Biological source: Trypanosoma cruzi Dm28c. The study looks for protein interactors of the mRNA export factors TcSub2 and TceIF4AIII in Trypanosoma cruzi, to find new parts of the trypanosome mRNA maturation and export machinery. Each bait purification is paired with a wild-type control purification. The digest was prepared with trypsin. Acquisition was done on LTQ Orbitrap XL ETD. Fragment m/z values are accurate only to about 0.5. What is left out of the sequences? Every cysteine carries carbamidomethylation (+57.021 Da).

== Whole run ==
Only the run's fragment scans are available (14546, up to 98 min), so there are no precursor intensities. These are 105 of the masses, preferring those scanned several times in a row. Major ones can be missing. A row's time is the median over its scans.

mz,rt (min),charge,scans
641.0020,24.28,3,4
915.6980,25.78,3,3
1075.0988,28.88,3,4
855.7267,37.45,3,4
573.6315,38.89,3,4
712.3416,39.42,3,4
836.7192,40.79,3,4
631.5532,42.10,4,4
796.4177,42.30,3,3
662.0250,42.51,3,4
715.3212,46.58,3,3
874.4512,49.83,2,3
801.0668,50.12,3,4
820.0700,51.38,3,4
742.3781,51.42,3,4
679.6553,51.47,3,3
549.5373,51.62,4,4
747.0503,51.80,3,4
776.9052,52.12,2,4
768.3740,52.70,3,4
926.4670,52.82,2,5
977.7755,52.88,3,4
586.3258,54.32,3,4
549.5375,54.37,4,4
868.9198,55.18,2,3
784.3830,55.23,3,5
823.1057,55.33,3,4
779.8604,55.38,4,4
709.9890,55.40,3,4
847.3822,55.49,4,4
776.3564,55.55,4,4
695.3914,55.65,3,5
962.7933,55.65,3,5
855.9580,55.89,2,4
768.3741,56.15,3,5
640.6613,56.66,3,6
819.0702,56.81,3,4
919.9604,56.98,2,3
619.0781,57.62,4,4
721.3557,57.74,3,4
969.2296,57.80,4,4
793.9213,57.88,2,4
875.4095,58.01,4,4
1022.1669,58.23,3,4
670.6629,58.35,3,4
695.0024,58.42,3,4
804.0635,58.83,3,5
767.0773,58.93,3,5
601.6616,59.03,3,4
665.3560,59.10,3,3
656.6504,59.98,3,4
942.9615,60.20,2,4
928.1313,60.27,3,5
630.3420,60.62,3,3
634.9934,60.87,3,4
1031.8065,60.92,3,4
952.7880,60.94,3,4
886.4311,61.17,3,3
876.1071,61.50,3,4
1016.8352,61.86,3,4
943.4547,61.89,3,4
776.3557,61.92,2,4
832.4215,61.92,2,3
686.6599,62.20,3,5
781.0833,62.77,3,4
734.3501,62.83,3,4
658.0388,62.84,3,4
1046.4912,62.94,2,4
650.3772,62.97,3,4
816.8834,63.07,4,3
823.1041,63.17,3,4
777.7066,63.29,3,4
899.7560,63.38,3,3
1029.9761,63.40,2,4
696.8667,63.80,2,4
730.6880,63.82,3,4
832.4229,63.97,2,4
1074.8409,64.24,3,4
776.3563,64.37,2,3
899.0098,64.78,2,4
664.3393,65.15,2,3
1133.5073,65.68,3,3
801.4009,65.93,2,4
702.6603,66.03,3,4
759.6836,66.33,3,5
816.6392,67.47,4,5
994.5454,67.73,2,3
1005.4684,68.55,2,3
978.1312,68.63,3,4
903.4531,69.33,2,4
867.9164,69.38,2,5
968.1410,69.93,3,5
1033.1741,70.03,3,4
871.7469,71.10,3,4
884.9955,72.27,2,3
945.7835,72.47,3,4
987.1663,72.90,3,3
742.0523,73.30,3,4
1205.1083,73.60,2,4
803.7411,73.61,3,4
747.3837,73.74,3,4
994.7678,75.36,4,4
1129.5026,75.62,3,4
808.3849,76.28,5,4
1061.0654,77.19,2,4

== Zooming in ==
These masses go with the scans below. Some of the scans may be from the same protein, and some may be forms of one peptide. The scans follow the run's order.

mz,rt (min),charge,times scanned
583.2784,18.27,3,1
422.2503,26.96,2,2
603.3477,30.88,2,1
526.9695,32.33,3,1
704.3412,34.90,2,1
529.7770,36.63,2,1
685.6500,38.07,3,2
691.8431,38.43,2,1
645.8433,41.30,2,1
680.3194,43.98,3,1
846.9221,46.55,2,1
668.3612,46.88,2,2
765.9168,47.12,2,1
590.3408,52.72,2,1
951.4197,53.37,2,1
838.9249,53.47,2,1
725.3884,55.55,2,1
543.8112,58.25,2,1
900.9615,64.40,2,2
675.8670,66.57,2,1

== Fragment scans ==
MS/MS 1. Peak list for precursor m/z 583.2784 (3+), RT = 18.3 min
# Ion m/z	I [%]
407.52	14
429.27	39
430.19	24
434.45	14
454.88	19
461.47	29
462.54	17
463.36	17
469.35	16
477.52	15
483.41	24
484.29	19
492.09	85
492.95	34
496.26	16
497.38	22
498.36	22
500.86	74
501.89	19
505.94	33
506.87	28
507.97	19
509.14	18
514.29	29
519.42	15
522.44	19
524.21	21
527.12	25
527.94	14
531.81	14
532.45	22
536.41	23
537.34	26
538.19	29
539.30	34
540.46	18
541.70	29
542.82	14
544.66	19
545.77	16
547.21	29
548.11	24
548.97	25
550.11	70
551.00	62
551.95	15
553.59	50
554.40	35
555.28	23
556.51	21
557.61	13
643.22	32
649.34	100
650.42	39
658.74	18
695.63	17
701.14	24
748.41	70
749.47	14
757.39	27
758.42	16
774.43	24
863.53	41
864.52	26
Peaks accounted for: 649.34 y6, 748.41 y7, 863.53 y8, 553.59 y10 2+, 514.29 b4, 643.22 b5, 757.39 b6, 500.86 b8 2+, 550.11 b9 2+, 496.26 b4-H2O or y9 2+, 650.42 y6 isotope, 749.47 y7 isotope, 758.42 b6 isotope, 864.52 y8 isotope
Putative peptide: [Formyl]-RAEEENKDVSTTANR
Confidence in the match: more likely than not
Lower-ranked matches: nothing close

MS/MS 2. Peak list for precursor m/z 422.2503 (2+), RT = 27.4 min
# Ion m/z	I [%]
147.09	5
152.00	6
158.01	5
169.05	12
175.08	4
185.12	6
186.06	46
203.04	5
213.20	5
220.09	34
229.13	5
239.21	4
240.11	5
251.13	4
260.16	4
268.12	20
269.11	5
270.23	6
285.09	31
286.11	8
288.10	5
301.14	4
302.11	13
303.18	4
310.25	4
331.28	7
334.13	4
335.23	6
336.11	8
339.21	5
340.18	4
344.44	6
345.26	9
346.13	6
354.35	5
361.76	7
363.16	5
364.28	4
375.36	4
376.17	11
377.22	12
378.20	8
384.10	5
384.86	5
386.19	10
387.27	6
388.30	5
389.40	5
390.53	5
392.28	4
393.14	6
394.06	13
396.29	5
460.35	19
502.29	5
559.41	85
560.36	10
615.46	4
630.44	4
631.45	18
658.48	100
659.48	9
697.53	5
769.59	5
Peaks accounted for: 147.09 y1, 260.16 y2, 331.28 y3, 460.35 y4, 559.41 y5, 658.48 y6, 394.06 y7 2+, 186.06 b2, 285.09 b3, 697.53 b7, 169.05 b2-NH3, 268.12 b3-NH3, 560.36 y5 isotope, 659.48 y6 isotope
Putative peptide: GQVVEALK
Confidence in the match: almost certain
Lower-ranked matches: nothing close

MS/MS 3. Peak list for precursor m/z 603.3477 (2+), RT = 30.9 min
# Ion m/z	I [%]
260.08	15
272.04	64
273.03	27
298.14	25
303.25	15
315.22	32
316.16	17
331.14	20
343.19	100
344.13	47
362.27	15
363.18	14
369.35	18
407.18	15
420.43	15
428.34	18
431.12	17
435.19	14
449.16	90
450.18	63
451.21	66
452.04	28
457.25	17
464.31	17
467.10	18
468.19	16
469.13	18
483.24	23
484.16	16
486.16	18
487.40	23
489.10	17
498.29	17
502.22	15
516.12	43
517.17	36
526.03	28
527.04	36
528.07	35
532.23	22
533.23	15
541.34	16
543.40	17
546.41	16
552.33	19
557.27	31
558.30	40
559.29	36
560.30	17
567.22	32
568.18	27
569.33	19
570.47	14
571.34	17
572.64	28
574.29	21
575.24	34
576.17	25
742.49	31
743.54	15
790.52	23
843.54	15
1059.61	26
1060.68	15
Peaks accounted for: 464.31 y4, 369.35 b3, 532.23 b4, 315.22 b5 2+, 742.49 b6, 843.54 b7, 1059.61 b9, 743.54 b6 isotope, 1060.68 b9 isotope
Putative peptide: VIRYPLTTDK
Confidence in the match: highly likely
Lower-ranked matches: nothing close

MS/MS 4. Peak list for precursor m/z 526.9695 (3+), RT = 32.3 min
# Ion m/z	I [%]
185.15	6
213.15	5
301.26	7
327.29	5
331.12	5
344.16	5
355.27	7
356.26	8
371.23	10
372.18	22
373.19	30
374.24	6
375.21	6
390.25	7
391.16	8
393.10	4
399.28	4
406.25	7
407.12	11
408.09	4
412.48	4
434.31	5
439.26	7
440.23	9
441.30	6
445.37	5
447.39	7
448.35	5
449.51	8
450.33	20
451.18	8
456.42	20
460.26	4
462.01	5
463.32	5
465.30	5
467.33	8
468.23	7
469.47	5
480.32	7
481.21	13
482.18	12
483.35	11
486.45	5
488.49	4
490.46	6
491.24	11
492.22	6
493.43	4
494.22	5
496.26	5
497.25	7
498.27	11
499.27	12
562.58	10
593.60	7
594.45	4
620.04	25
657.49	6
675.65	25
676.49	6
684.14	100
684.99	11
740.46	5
Peaks accounted for: 301.26 y3, 499.27 y5, 657.49 y7, 562.58 y11 2+, 620.04 y12 2+, 684.14 y13 2+, 213.15 b2, 185.15 a2, 456.42 b4 or y13 3+
Putative peptide: VLQDNRPVSAVVPGK
Confidence in the match: almost certain
Lower-ranked matches: nothing close

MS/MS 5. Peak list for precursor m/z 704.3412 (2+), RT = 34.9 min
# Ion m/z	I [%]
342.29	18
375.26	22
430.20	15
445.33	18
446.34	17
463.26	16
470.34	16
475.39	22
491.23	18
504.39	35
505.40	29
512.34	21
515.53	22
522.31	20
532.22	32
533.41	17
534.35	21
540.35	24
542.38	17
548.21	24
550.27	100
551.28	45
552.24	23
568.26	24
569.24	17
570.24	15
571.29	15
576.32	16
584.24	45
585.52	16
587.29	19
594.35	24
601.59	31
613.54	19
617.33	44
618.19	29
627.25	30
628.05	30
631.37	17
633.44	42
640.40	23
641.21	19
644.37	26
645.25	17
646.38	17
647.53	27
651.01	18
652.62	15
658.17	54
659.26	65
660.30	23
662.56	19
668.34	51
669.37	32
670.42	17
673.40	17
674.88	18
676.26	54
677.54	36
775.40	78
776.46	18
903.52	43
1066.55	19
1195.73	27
Peaks accounted for: 375.26 y3, 504.39 y4, 775.40 y7, 903.52 y8, 1066.55 y9, 1195.73 y10, 342.29 b3, 505.40 b4, 633.44 y5 or b5, 776.46 y7 isotope
Putative peptide: VLEYQAAEEAER
Confidence in the match: highly likely
Lower-ranked matches: nothing close

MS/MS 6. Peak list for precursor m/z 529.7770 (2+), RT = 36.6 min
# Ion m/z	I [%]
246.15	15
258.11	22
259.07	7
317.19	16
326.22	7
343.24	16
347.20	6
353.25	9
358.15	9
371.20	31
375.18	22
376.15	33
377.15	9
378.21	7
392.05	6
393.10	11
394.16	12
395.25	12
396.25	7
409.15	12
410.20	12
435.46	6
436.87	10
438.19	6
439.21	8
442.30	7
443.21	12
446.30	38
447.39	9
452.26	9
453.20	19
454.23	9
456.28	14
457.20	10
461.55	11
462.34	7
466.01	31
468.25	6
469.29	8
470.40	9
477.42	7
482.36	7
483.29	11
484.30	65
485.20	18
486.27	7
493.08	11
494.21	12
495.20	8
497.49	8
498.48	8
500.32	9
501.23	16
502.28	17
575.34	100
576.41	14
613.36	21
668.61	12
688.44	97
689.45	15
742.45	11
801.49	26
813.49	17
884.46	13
Peaks accounted for: 246.15 y2, 317.19 y3, 446.30 y4, 575.34 y5, 688.44 y6, 801.49 y7, 466.01 y8 2+, 258.11 b3, 371.20 b4, 484.30 b5, 613.36 b6, 742.45 b7, 813.49 b8, 884.46 b9, 353.25 b4-H2O, 343.24 a4, 447.39 y4 isotope, 485.20 b5 isotope, 576.41 y5 isotope, 689.45 y6 isotope
Putative peptide: GAEILEEAAR
Confidence in the match: almost certain
Lower-ranked matches: nothing close

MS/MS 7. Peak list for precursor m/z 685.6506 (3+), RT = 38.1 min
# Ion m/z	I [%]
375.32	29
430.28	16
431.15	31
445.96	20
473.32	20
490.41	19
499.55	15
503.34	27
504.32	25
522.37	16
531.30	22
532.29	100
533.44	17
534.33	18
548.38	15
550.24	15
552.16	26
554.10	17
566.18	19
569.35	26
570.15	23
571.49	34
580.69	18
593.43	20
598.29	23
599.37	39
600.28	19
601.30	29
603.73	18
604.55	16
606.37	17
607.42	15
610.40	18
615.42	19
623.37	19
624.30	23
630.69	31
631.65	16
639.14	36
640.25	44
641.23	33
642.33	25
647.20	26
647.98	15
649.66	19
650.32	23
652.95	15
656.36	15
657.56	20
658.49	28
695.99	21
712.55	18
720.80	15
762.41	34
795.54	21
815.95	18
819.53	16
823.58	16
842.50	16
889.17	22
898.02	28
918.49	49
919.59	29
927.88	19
Peaks accounted for: 375.32 y3, 503.34 y4, 795.54 y6, 569.35 y9 2+, 720.80 y12 2+, 615.42 b6, 762.41 b7, 819.53 b8, 918.49 b9, 630.69 b12 2+, 919.59 b9 isotope
Putative peptide: LAGCNVM[Oxidation]GVNNNEYQISR
Confidence in the match: highly likely
Lower-ranked matches: nothing close

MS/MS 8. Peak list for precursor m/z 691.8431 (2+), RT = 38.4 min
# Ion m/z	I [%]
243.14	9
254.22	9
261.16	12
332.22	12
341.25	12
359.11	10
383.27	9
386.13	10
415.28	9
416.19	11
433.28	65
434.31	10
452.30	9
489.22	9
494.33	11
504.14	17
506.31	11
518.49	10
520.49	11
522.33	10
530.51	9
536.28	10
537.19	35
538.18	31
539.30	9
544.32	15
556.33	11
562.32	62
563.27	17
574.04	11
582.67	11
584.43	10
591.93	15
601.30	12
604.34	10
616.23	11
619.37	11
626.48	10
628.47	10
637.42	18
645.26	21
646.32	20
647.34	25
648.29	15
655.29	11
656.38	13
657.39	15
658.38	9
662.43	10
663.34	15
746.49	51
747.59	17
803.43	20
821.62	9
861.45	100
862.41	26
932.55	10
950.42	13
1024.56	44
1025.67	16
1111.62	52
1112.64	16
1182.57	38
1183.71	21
Peaks accounted for: 261.16 y2, 332.22 y3, 433.28 y4, 562.32 y5, 746.49 y7, 861.45 y8, 1024.56 y9, 1111.62 y10, 556.33 y10 2+, 1182.57 y11, 591.93 y11 2+, 359.11 b4, 522.33 b5, 637.42 b6, 950.42 b9, 243.14 y2-H2O, 415.28 y4-H2O, 544.32 y5-H2O, 657.39 y6-H2O, 254.22 b3-H2O, 341.25 b4-H2O, 619.37 b6-H2O, 803.43 b8-H2O, 932.55 b9-H2O, 494.33 a5, 434.31 y4 isotope, 563.27 y5 isotope, 747.59 y7 isotope, 862.41 y8 isotope, 1025.67 y9 isotope, 1112.64 y10 isotope, 1183.71 y11 isotope
Putative peptide: LSASYDALETANK
Confidence in the match: almost certain
Lower-ranked matches: nothing close

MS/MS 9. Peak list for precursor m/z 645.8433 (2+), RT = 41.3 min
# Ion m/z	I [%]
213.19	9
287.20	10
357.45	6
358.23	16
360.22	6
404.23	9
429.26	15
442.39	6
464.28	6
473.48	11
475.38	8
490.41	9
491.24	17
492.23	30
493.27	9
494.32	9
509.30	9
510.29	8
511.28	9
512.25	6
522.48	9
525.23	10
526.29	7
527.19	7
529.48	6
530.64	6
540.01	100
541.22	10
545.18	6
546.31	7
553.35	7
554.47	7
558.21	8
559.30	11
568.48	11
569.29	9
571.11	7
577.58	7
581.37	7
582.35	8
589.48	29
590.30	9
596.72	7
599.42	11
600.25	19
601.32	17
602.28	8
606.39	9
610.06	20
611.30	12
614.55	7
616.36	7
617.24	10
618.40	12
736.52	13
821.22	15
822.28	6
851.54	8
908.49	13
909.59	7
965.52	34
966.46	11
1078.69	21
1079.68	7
Peaks accounted for: 404.23 y3, 475.38 y4, 589.48 y5, 736.52 y6, 851.54 y7, 908.49 y8, 965.52 y9, 1078.69 y10, 540.01 y10 2+, 213.19 b2, 590.30 y5 isotope, 909.59 y8 isotope, 966.46 y9 isotope, 1079.68 y10 isotope
Putative peptide: VIIGGDFNATQR
Confidence in the match: almost certain
Lower-ranked matches: nothing close

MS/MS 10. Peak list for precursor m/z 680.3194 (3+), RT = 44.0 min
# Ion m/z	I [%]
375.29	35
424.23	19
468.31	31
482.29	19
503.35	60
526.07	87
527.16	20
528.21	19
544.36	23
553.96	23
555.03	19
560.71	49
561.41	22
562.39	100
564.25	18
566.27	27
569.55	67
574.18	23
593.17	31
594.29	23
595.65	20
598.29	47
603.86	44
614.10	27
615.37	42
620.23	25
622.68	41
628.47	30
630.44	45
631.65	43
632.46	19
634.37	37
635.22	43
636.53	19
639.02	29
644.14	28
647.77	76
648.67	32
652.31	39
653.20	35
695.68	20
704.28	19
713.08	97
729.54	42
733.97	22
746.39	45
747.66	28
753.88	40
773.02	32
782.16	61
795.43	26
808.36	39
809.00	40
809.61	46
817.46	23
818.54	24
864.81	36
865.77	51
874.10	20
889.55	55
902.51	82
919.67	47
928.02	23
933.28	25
Against scan 7, this peptide measures about 15.99 Da lighter. The peaks in common include that scan's b6, y3, y4, y6 and y9 2+. Moved by the same mass, divided by the ion's charge: scan 7's b7 to 746.39, b9 to 902.51, y12 2+ to 713.08.
Peaks accounted for: 375.29 y3, 503.35 y4, 795.43 y6, 569.55 y9 2+, 647.77 y11 2+, 713.08 y12 2+, 928.02 y16 2+, 615.37 b6, 746.39 b7, 902.51 b9, 889.55 b16 2+, 933.28 b17 2+
Putative peptide: LAGCNVMGVNNNEYQISR
Confidence in the match: highly likely
Lower-ranked matches: nothing close

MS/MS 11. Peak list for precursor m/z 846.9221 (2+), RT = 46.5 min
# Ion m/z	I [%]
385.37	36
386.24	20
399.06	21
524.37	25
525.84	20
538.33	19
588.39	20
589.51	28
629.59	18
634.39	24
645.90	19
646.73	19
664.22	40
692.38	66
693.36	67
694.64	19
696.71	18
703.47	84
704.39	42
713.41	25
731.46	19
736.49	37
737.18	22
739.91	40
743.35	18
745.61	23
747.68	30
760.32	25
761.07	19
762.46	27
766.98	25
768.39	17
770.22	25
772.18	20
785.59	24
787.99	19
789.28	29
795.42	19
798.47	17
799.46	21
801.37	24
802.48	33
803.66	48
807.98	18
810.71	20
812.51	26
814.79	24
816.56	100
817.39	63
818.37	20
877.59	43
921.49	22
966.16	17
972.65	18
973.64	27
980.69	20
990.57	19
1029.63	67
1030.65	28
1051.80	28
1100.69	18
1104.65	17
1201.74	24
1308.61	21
Peaks accounted for: 385.37 y3, 589.51 y5, 703.47 y6, 816.56 y7, 1029.63 y9, 1100.69 y10, 1201.74 y11, 877.59 b8, 990.57 b9, 1104.65 b10, 1308.61 b12, 972.65 b9-H2O, 973.64 b9-NH3, 704.39 y6 isotope, 817.39 y7 isotope, 1030.65 y9 isotope
Putative peptide: NTFETANVINGM[Oxidation]PLR
Confidence in the match: almost certain
Lower-ranked matches: nothing close

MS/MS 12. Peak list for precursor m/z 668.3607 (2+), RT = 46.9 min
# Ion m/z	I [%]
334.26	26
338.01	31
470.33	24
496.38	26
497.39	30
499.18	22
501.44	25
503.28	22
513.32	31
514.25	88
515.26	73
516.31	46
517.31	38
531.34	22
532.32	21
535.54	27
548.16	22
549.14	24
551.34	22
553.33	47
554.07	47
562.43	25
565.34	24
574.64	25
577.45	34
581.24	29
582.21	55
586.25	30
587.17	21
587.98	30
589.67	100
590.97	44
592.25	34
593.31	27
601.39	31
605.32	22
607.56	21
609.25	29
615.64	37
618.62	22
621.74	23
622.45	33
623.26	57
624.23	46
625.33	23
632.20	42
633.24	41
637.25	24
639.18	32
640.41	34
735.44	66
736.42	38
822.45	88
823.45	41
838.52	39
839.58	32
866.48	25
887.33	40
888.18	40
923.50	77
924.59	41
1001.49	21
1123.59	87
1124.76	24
Peaks accounted for: 735.44 y6, 822.45 y7, 923.50 y8, 1123.59 y10, 562.43 y10 2+, 514.25 b5, 601.39 b6, 496.38 b5-H2O, 736.42 y6 isotope, 823.45 y7 isotope, 924.59 y8 isotope, 1124.76 y10 isotope
Putative peptide: VLSLTSPEFTNK
Confidence in the match: highly likely
Lower-ranked matches: nothing close

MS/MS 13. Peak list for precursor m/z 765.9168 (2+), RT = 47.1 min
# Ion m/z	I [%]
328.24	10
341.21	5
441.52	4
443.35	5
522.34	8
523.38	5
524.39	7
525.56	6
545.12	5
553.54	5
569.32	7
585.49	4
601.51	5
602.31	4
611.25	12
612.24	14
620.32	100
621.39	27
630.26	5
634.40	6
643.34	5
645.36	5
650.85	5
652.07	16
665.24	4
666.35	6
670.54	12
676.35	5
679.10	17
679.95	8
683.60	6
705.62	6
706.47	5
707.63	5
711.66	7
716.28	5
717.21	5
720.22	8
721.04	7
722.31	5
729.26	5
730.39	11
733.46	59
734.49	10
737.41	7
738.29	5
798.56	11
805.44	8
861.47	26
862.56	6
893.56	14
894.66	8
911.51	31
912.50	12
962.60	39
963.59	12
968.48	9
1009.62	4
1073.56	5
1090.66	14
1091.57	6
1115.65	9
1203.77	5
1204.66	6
Peaks accounted for: 620.32 y5, 733.46 y6, 861.47 y7, 962.60 y8, 1090.66 y9, 1203.77 y10, 652.07 y11 2+, 328.24 b3, 569.32 b5, 670.54 b6, 798.56 b7, 911.51 b8, 1073.56 y9-NH3, 893.56 b8-H2O, 621.39 y5 isotope, 734.49 y6 isotope, 862.56 y7 isotope, 894.66 b8-H2O isotope, 912.50 b8 isotope, 963.59 y8 isotope, 1091.57 y9 isotope
Putative peptide: VEVLQTQLPAYNR
Confidence in the match: almost certain
Lower-ranked matches: nothing close

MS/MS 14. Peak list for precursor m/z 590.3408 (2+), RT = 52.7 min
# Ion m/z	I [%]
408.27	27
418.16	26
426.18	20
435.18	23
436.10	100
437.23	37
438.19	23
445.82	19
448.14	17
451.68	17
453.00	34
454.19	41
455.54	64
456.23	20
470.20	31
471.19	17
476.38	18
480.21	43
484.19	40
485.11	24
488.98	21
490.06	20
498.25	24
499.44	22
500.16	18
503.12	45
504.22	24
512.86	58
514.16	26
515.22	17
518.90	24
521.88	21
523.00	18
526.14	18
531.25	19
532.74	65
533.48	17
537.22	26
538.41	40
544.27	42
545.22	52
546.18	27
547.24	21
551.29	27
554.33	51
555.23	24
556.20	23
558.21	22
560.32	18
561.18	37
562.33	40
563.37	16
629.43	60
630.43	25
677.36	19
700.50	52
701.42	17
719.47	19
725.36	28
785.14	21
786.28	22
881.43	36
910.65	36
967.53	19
Peaks accounted for: 629.43 y6, 700.50 y7, 910.65 y9, 967.53 y10, 480.21 b5, 551.29 b6, 630.43 y6 isotope, 701.42 y7 isotope
Putative peptide: DPGPLAAQLGIK
Confidence in the match: almost certain
Lower-ranked matches: nothing close

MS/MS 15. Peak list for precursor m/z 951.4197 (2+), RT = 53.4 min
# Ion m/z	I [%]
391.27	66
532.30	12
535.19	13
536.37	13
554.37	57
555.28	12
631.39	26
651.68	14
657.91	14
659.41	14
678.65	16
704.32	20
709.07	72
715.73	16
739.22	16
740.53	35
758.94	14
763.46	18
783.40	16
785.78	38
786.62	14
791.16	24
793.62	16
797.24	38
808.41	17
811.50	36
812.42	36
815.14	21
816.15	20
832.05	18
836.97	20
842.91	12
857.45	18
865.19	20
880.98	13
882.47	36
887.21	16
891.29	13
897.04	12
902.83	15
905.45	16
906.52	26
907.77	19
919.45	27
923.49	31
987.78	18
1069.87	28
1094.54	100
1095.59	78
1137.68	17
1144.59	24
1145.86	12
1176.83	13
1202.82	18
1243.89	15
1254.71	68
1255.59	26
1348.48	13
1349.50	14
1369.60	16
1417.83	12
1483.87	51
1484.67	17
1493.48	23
Peaks accounted for: 391.27 y3, 554.37 y4, 740.53 y6, 811.50 y7, 882.47 y8, 1094.54 y10, 1254.71 y11, 1369.60 y12, 1483.87 y13, 808.41 b7, 905.45 b8, 1348.48 b13, 631.39 b6-NH3, 1144.59 b11-H2O, 555.28 y4 isotope, 1095.59 y10 isotope, 1255.59 y11 isotope, 1349.50 b13 isotope
Putative peptide: LSAFNDCPDAAADYPFK
Confidence in the match: almost certain
Lower-ranked matches: nothing close

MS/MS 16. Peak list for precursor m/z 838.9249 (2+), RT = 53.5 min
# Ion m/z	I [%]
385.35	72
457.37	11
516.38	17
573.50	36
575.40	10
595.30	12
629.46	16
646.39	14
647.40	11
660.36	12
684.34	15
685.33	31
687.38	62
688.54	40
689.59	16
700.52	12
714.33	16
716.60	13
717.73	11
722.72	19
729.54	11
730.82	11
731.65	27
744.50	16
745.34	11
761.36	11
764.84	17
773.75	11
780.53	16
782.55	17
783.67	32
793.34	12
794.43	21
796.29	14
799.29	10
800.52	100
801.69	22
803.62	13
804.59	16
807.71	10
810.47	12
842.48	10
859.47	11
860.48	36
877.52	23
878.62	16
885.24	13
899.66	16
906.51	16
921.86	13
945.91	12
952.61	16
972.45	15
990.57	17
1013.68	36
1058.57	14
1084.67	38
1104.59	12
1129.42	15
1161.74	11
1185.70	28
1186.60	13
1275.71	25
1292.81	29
Compared with scan 11, this peptide measures about 15.99 Da lighter. Shared peaks include scan 11's b8, b9, b10 and y3. Shifted by that mass: scan 11's b12 to 1292.81, y5 to 573.50, y6 to 687.38, y7 to 800.52, y9 to 1013.68.
Peaks accounted for: 385.35 y3, 516.38 y4, 573.50 y5, 687.38 y6, 800.52 y7, 899.66 y8, 1013.68 y9, 1084.67 y10, 1185.70 y11, 731.65 y13 2+, 877.52 b8, 990.57 b9, 1104.59 b10, 1161.74 b11, 1292.81 b12, 575.40 b5-H2O, 646.39 b6-H2O, 761.36 b7-NH3, 859.47 b8-H2O, 860.48 b8-NH3, 1275.71 b12-NH3, 801.69 y7 isotope, 878.62 b8 isotope, 1186.60 y11 isotope
Putative peptide: NTFETANVINGMPLR
Confidence in the match: almost certain
Lower-ranked matches: nothing close

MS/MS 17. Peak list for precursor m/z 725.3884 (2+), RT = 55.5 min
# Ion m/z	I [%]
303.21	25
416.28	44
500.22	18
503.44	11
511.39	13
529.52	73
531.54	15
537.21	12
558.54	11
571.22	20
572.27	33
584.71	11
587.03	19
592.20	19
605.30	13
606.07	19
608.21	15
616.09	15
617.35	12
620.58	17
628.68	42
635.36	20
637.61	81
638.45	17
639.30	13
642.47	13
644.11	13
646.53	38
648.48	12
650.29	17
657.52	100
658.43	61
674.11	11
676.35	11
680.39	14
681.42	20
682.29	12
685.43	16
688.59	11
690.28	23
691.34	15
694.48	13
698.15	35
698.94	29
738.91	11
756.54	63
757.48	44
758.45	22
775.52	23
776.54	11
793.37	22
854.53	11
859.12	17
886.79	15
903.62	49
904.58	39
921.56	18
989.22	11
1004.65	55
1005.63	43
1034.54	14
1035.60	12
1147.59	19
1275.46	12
Peaks accounted for: 303.21 y2, 416.28 y3, 529.52 y4, 657.52 y5, 756.54 y6, 903.62 y7, 1004.65 y8, 646.53 y11 2+, 694.48 b7, 793.37 b8, 921.56 b9, 1034.54 b10, 1147.59 b11, 511.39 y4-H2O, 676.35 b7-H2O, 775.52 b8-H2O, 776.54 b8-H2O isotope, 1005.63 y8 isotope
Putative peptide: ASTGETFVQLLQR
Confidence in the match: almost certain
Lower-ranked matches: nothing close

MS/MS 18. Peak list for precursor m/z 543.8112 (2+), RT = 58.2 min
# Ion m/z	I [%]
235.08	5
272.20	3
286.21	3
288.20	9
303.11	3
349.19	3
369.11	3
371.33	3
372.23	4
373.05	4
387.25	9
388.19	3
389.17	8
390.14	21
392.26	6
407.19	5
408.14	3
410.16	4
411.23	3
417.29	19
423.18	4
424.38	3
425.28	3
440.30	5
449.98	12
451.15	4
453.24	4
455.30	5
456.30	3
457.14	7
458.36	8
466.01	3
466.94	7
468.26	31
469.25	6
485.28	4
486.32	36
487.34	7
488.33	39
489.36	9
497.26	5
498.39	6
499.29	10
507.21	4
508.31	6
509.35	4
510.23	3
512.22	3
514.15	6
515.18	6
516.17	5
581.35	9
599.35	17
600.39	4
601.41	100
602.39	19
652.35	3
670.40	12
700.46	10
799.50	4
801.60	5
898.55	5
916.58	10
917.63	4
Peaks accounted for: 288.20 y2, 417.29 y3, 488.33 y4, 601.41 y5, 700.46 y6, 272.20 b3, 387.25 b4, 486.32 b5, 599.35 b6, 670.40 b7, 799.50 b8, 468.26 b5-H2O, 581.35 b6-H2O, 652.35 b7-H2O, 469.25 b5-H2O isotope, 487.34 b5 isotope, 489.36 y4 isotope, 600.39 b6 isotope, 602.39 y5 isotope
Putative peptide: SLADVLAELR
Confidence in the match: almost certain
Lower-ranked matches: nothing close

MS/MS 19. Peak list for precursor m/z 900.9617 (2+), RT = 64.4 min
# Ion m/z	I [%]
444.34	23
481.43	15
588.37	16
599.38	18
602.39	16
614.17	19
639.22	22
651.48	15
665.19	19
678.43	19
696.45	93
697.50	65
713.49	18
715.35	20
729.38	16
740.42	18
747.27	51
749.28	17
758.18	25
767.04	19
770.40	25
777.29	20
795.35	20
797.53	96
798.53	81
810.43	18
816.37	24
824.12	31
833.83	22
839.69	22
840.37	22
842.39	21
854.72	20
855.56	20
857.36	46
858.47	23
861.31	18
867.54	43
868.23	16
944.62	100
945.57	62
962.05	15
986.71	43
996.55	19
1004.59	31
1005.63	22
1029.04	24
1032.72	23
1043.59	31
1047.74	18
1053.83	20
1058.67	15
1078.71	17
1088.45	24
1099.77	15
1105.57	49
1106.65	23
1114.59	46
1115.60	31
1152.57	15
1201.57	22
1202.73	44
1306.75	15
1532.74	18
Peaks accounted for: 599.38 y5, 696.45 y6, 797.53 y7, 944.62 y8, 1114.59 y10, 1201.57 y11, 857.36 b10, 1004.59 b11, 1105.57 b12, 1202.73 b13, 678.43 y6-H2O, 858.47 b10 isotope, 945.57 y8 isotope, 1005.63 b11 isotope, 1106.65 b12 isotope, 1115.60 y10 isotope
Putative peptide: GLVSGGESGIFTPSFFAK
Confidence in the match: highly likely
Lower-ranked matches: nothing close

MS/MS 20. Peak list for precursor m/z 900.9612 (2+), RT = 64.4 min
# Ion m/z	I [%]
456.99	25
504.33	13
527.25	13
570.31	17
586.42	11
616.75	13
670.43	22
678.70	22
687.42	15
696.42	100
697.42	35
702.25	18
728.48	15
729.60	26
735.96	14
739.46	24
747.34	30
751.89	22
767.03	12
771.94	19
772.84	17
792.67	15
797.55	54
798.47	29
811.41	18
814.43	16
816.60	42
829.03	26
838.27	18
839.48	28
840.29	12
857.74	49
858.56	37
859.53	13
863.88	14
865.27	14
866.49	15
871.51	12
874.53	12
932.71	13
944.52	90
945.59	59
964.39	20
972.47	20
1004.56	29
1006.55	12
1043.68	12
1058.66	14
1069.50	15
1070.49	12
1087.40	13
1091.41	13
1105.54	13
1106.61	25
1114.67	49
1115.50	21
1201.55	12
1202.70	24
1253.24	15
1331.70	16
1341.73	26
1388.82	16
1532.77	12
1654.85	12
Same precursor as scan 19 and at about the same time. The peaks in common include that scan's b11, b12, b13, y6, y7, y8, y10 and y11.
Peaks accounted for: 696.42 y6, 797.55 y7, 944.52 y8, 1114.67 y10, 1201.55 y11, 687.42 b8, 1004.56 b11, 1105.54 b12, 1202.70 b13, 1654.85 b17, 839.48 b10-H2O, 697.42 y6 isotope, 798.47 y7 isotope, 840.29 b10-H2O isotope, 945.59 y8 isotope, 1115.50 y10 isotope
Putative peptide: GLVSGGESGIFTPSFFAK
Confidence in the match: highly likely
Lower-ranked matches: nothing close

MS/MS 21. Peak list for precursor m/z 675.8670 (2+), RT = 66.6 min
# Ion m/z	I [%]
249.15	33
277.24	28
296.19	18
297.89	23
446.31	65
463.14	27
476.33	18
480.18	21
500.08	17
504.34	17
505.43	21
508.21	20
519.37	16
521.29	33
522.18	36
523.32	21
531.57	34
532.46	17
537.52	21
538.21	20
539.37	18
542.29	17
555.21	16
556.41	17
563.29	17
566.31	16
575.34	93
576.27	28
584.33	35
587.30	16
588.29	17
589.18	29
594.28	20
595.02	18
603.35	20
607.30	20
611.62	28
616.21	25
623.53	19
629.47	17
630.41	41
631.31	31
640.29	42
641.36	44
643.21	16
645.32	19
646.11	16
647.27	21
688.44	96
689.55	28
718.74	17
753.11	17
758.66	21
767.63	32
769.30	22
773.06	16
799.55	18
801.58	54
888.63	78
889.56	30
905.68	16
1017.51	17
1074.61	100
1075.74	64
Peaks accounted for: 446.31 y4, 575.34 y5, 688.44 y6, 801.58 y7, 888.63 y8, 1017.51 y9, 1074.61 y10, 277.24 b2, 463.14 b4, 645.32 b6-H2O, 249.15 a2, 576.27 y5 isotope, 689.55 y6 isotope, 889.56 y8 isotope, 1075.74 y10 isotope
Putative peptide: YLGESLLESLAR
Confidence in the match: almost certain
Lower-ranked matches: nothing close

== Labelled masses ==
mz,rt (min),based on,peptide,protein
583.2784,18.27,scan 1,[Formyl]-RAEEENKDVSTTANR (uncertain),"Methyltransferase (A0A2V2USR8), if the peptide is right"
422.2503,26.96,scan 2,GQVVEALK,Methyltransferase (A0A2V2USR8)
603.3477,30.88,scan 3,VIRYPLTTDK,Putative 60S ribosomal protein L23a (A0A2V2WKT9)
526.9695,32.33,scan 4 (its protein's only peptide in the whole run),VLQDNRPVSAVVPGK,Uncharacterized protein (V5BG05) (rests on one peptide)
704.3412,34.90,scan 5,VLEYQAAEEAER,CCR4-NOT transcription complex subunit 1 (A0A2V2UZC9)
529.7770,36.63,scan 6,GAEILEEAAR,Methyltransferase (A0A2V2USR8)
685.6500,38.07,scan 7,LAGCNVM[Oxidation]GVNNNEYQISR,Methyltransferase (A0A2V2USR8)
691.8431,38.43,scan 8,LSASYDALETANK,Putative 60S ribosomal protein L23a (A0A2V2WKT9)
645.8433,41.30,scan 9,VIIGGDFNATQR,Eukaryotic translation initiation factor 3 subunit (V5BLM5)
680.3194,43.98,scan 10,LAGCNVMGVNNNEYQISR,Methyltransferase (A0A2V2USR8)
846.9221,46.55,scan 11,NTFETANVINGM[Oxidation]PLR,Putative 60S ribosomal protein L17 (A0A2V2WQK9)
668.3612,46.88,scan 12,VLSLTSPEFTNK,CCR4-NOT transcription complex subunit 1 (A0A2V2UZC9)
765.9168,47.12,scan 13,VEVLQTQLPAYNR,Fructose-bisphosphate aldolase (V5DRF2)
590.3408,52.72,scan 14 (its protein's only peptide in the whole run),DPGPLAAQLGIK,Eukaryotic translation initiation factor 3 subunit 7-like protein (V5B793) (rests on one peptide)
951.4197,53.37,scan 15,LSAFNDCPDAAADYPFK,Eukaryotic translation initiation factor 3 subunit (V5BLM5)
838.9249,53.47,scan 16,NTFETANVINGMPLR,Putative 60S ribosomal protein L17 (A0A2V2WQK9)
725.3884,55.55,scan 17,ASTGETFVQLLQR,Fructose-bisphosphate aldolase (V5DRF2)
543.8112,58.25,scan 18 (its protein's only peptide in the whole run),SLADVLAELR,NUP-1 protein (A0A7J6Y1Q5) (rests on one peptide)
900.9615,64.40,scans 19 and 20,GLVSGGESGIFTPSFFAK,Methyltransferase (A0A2V2USR8)
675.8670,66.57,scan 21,YLGESLLESLAR,Methyltransferase (A0A2V2USR8)

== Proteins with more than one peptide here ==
- Scans 2, 6, 7, 10, 19, 20 and 21: 5 peptides of Methyltransferase (C4B63_101g10, A0A2V2USR8). These scans cover residues 80-91, 125-142, 243-250 and 320-347 of its 358 residues. Scan 1 may belong here too.
- Scans 3 and 8: 2 peptides of Putative 60S ribosomal protein L23a (C3747_84g27, A0A2V2WKT9). These scans cover residues 146-155 and 210-222 of its 226 residues.
- Scans 5 and 12: 2 peptides of CCR4-NOT transcription complex subunit 1 (C4B63_79g36, A0A2V2UZC9). These scans cover residues 1340-1351 and 1443-1454 of its 2361 residues.
- Scans 9 and 15: 2 peptides of Eukaryotic translation initiation factor 3 subunit (TCDM_06133, V5BLM5). These scans cover residues 188-199 and 281-297 of its 597 residues.
- Scans 13 and 17: 2 peptides of Fructose-bisphosphate aldolase (TCDM_01107, V5DRF2). These scans cover residues 5-17 and 97-109 of its 375 residues.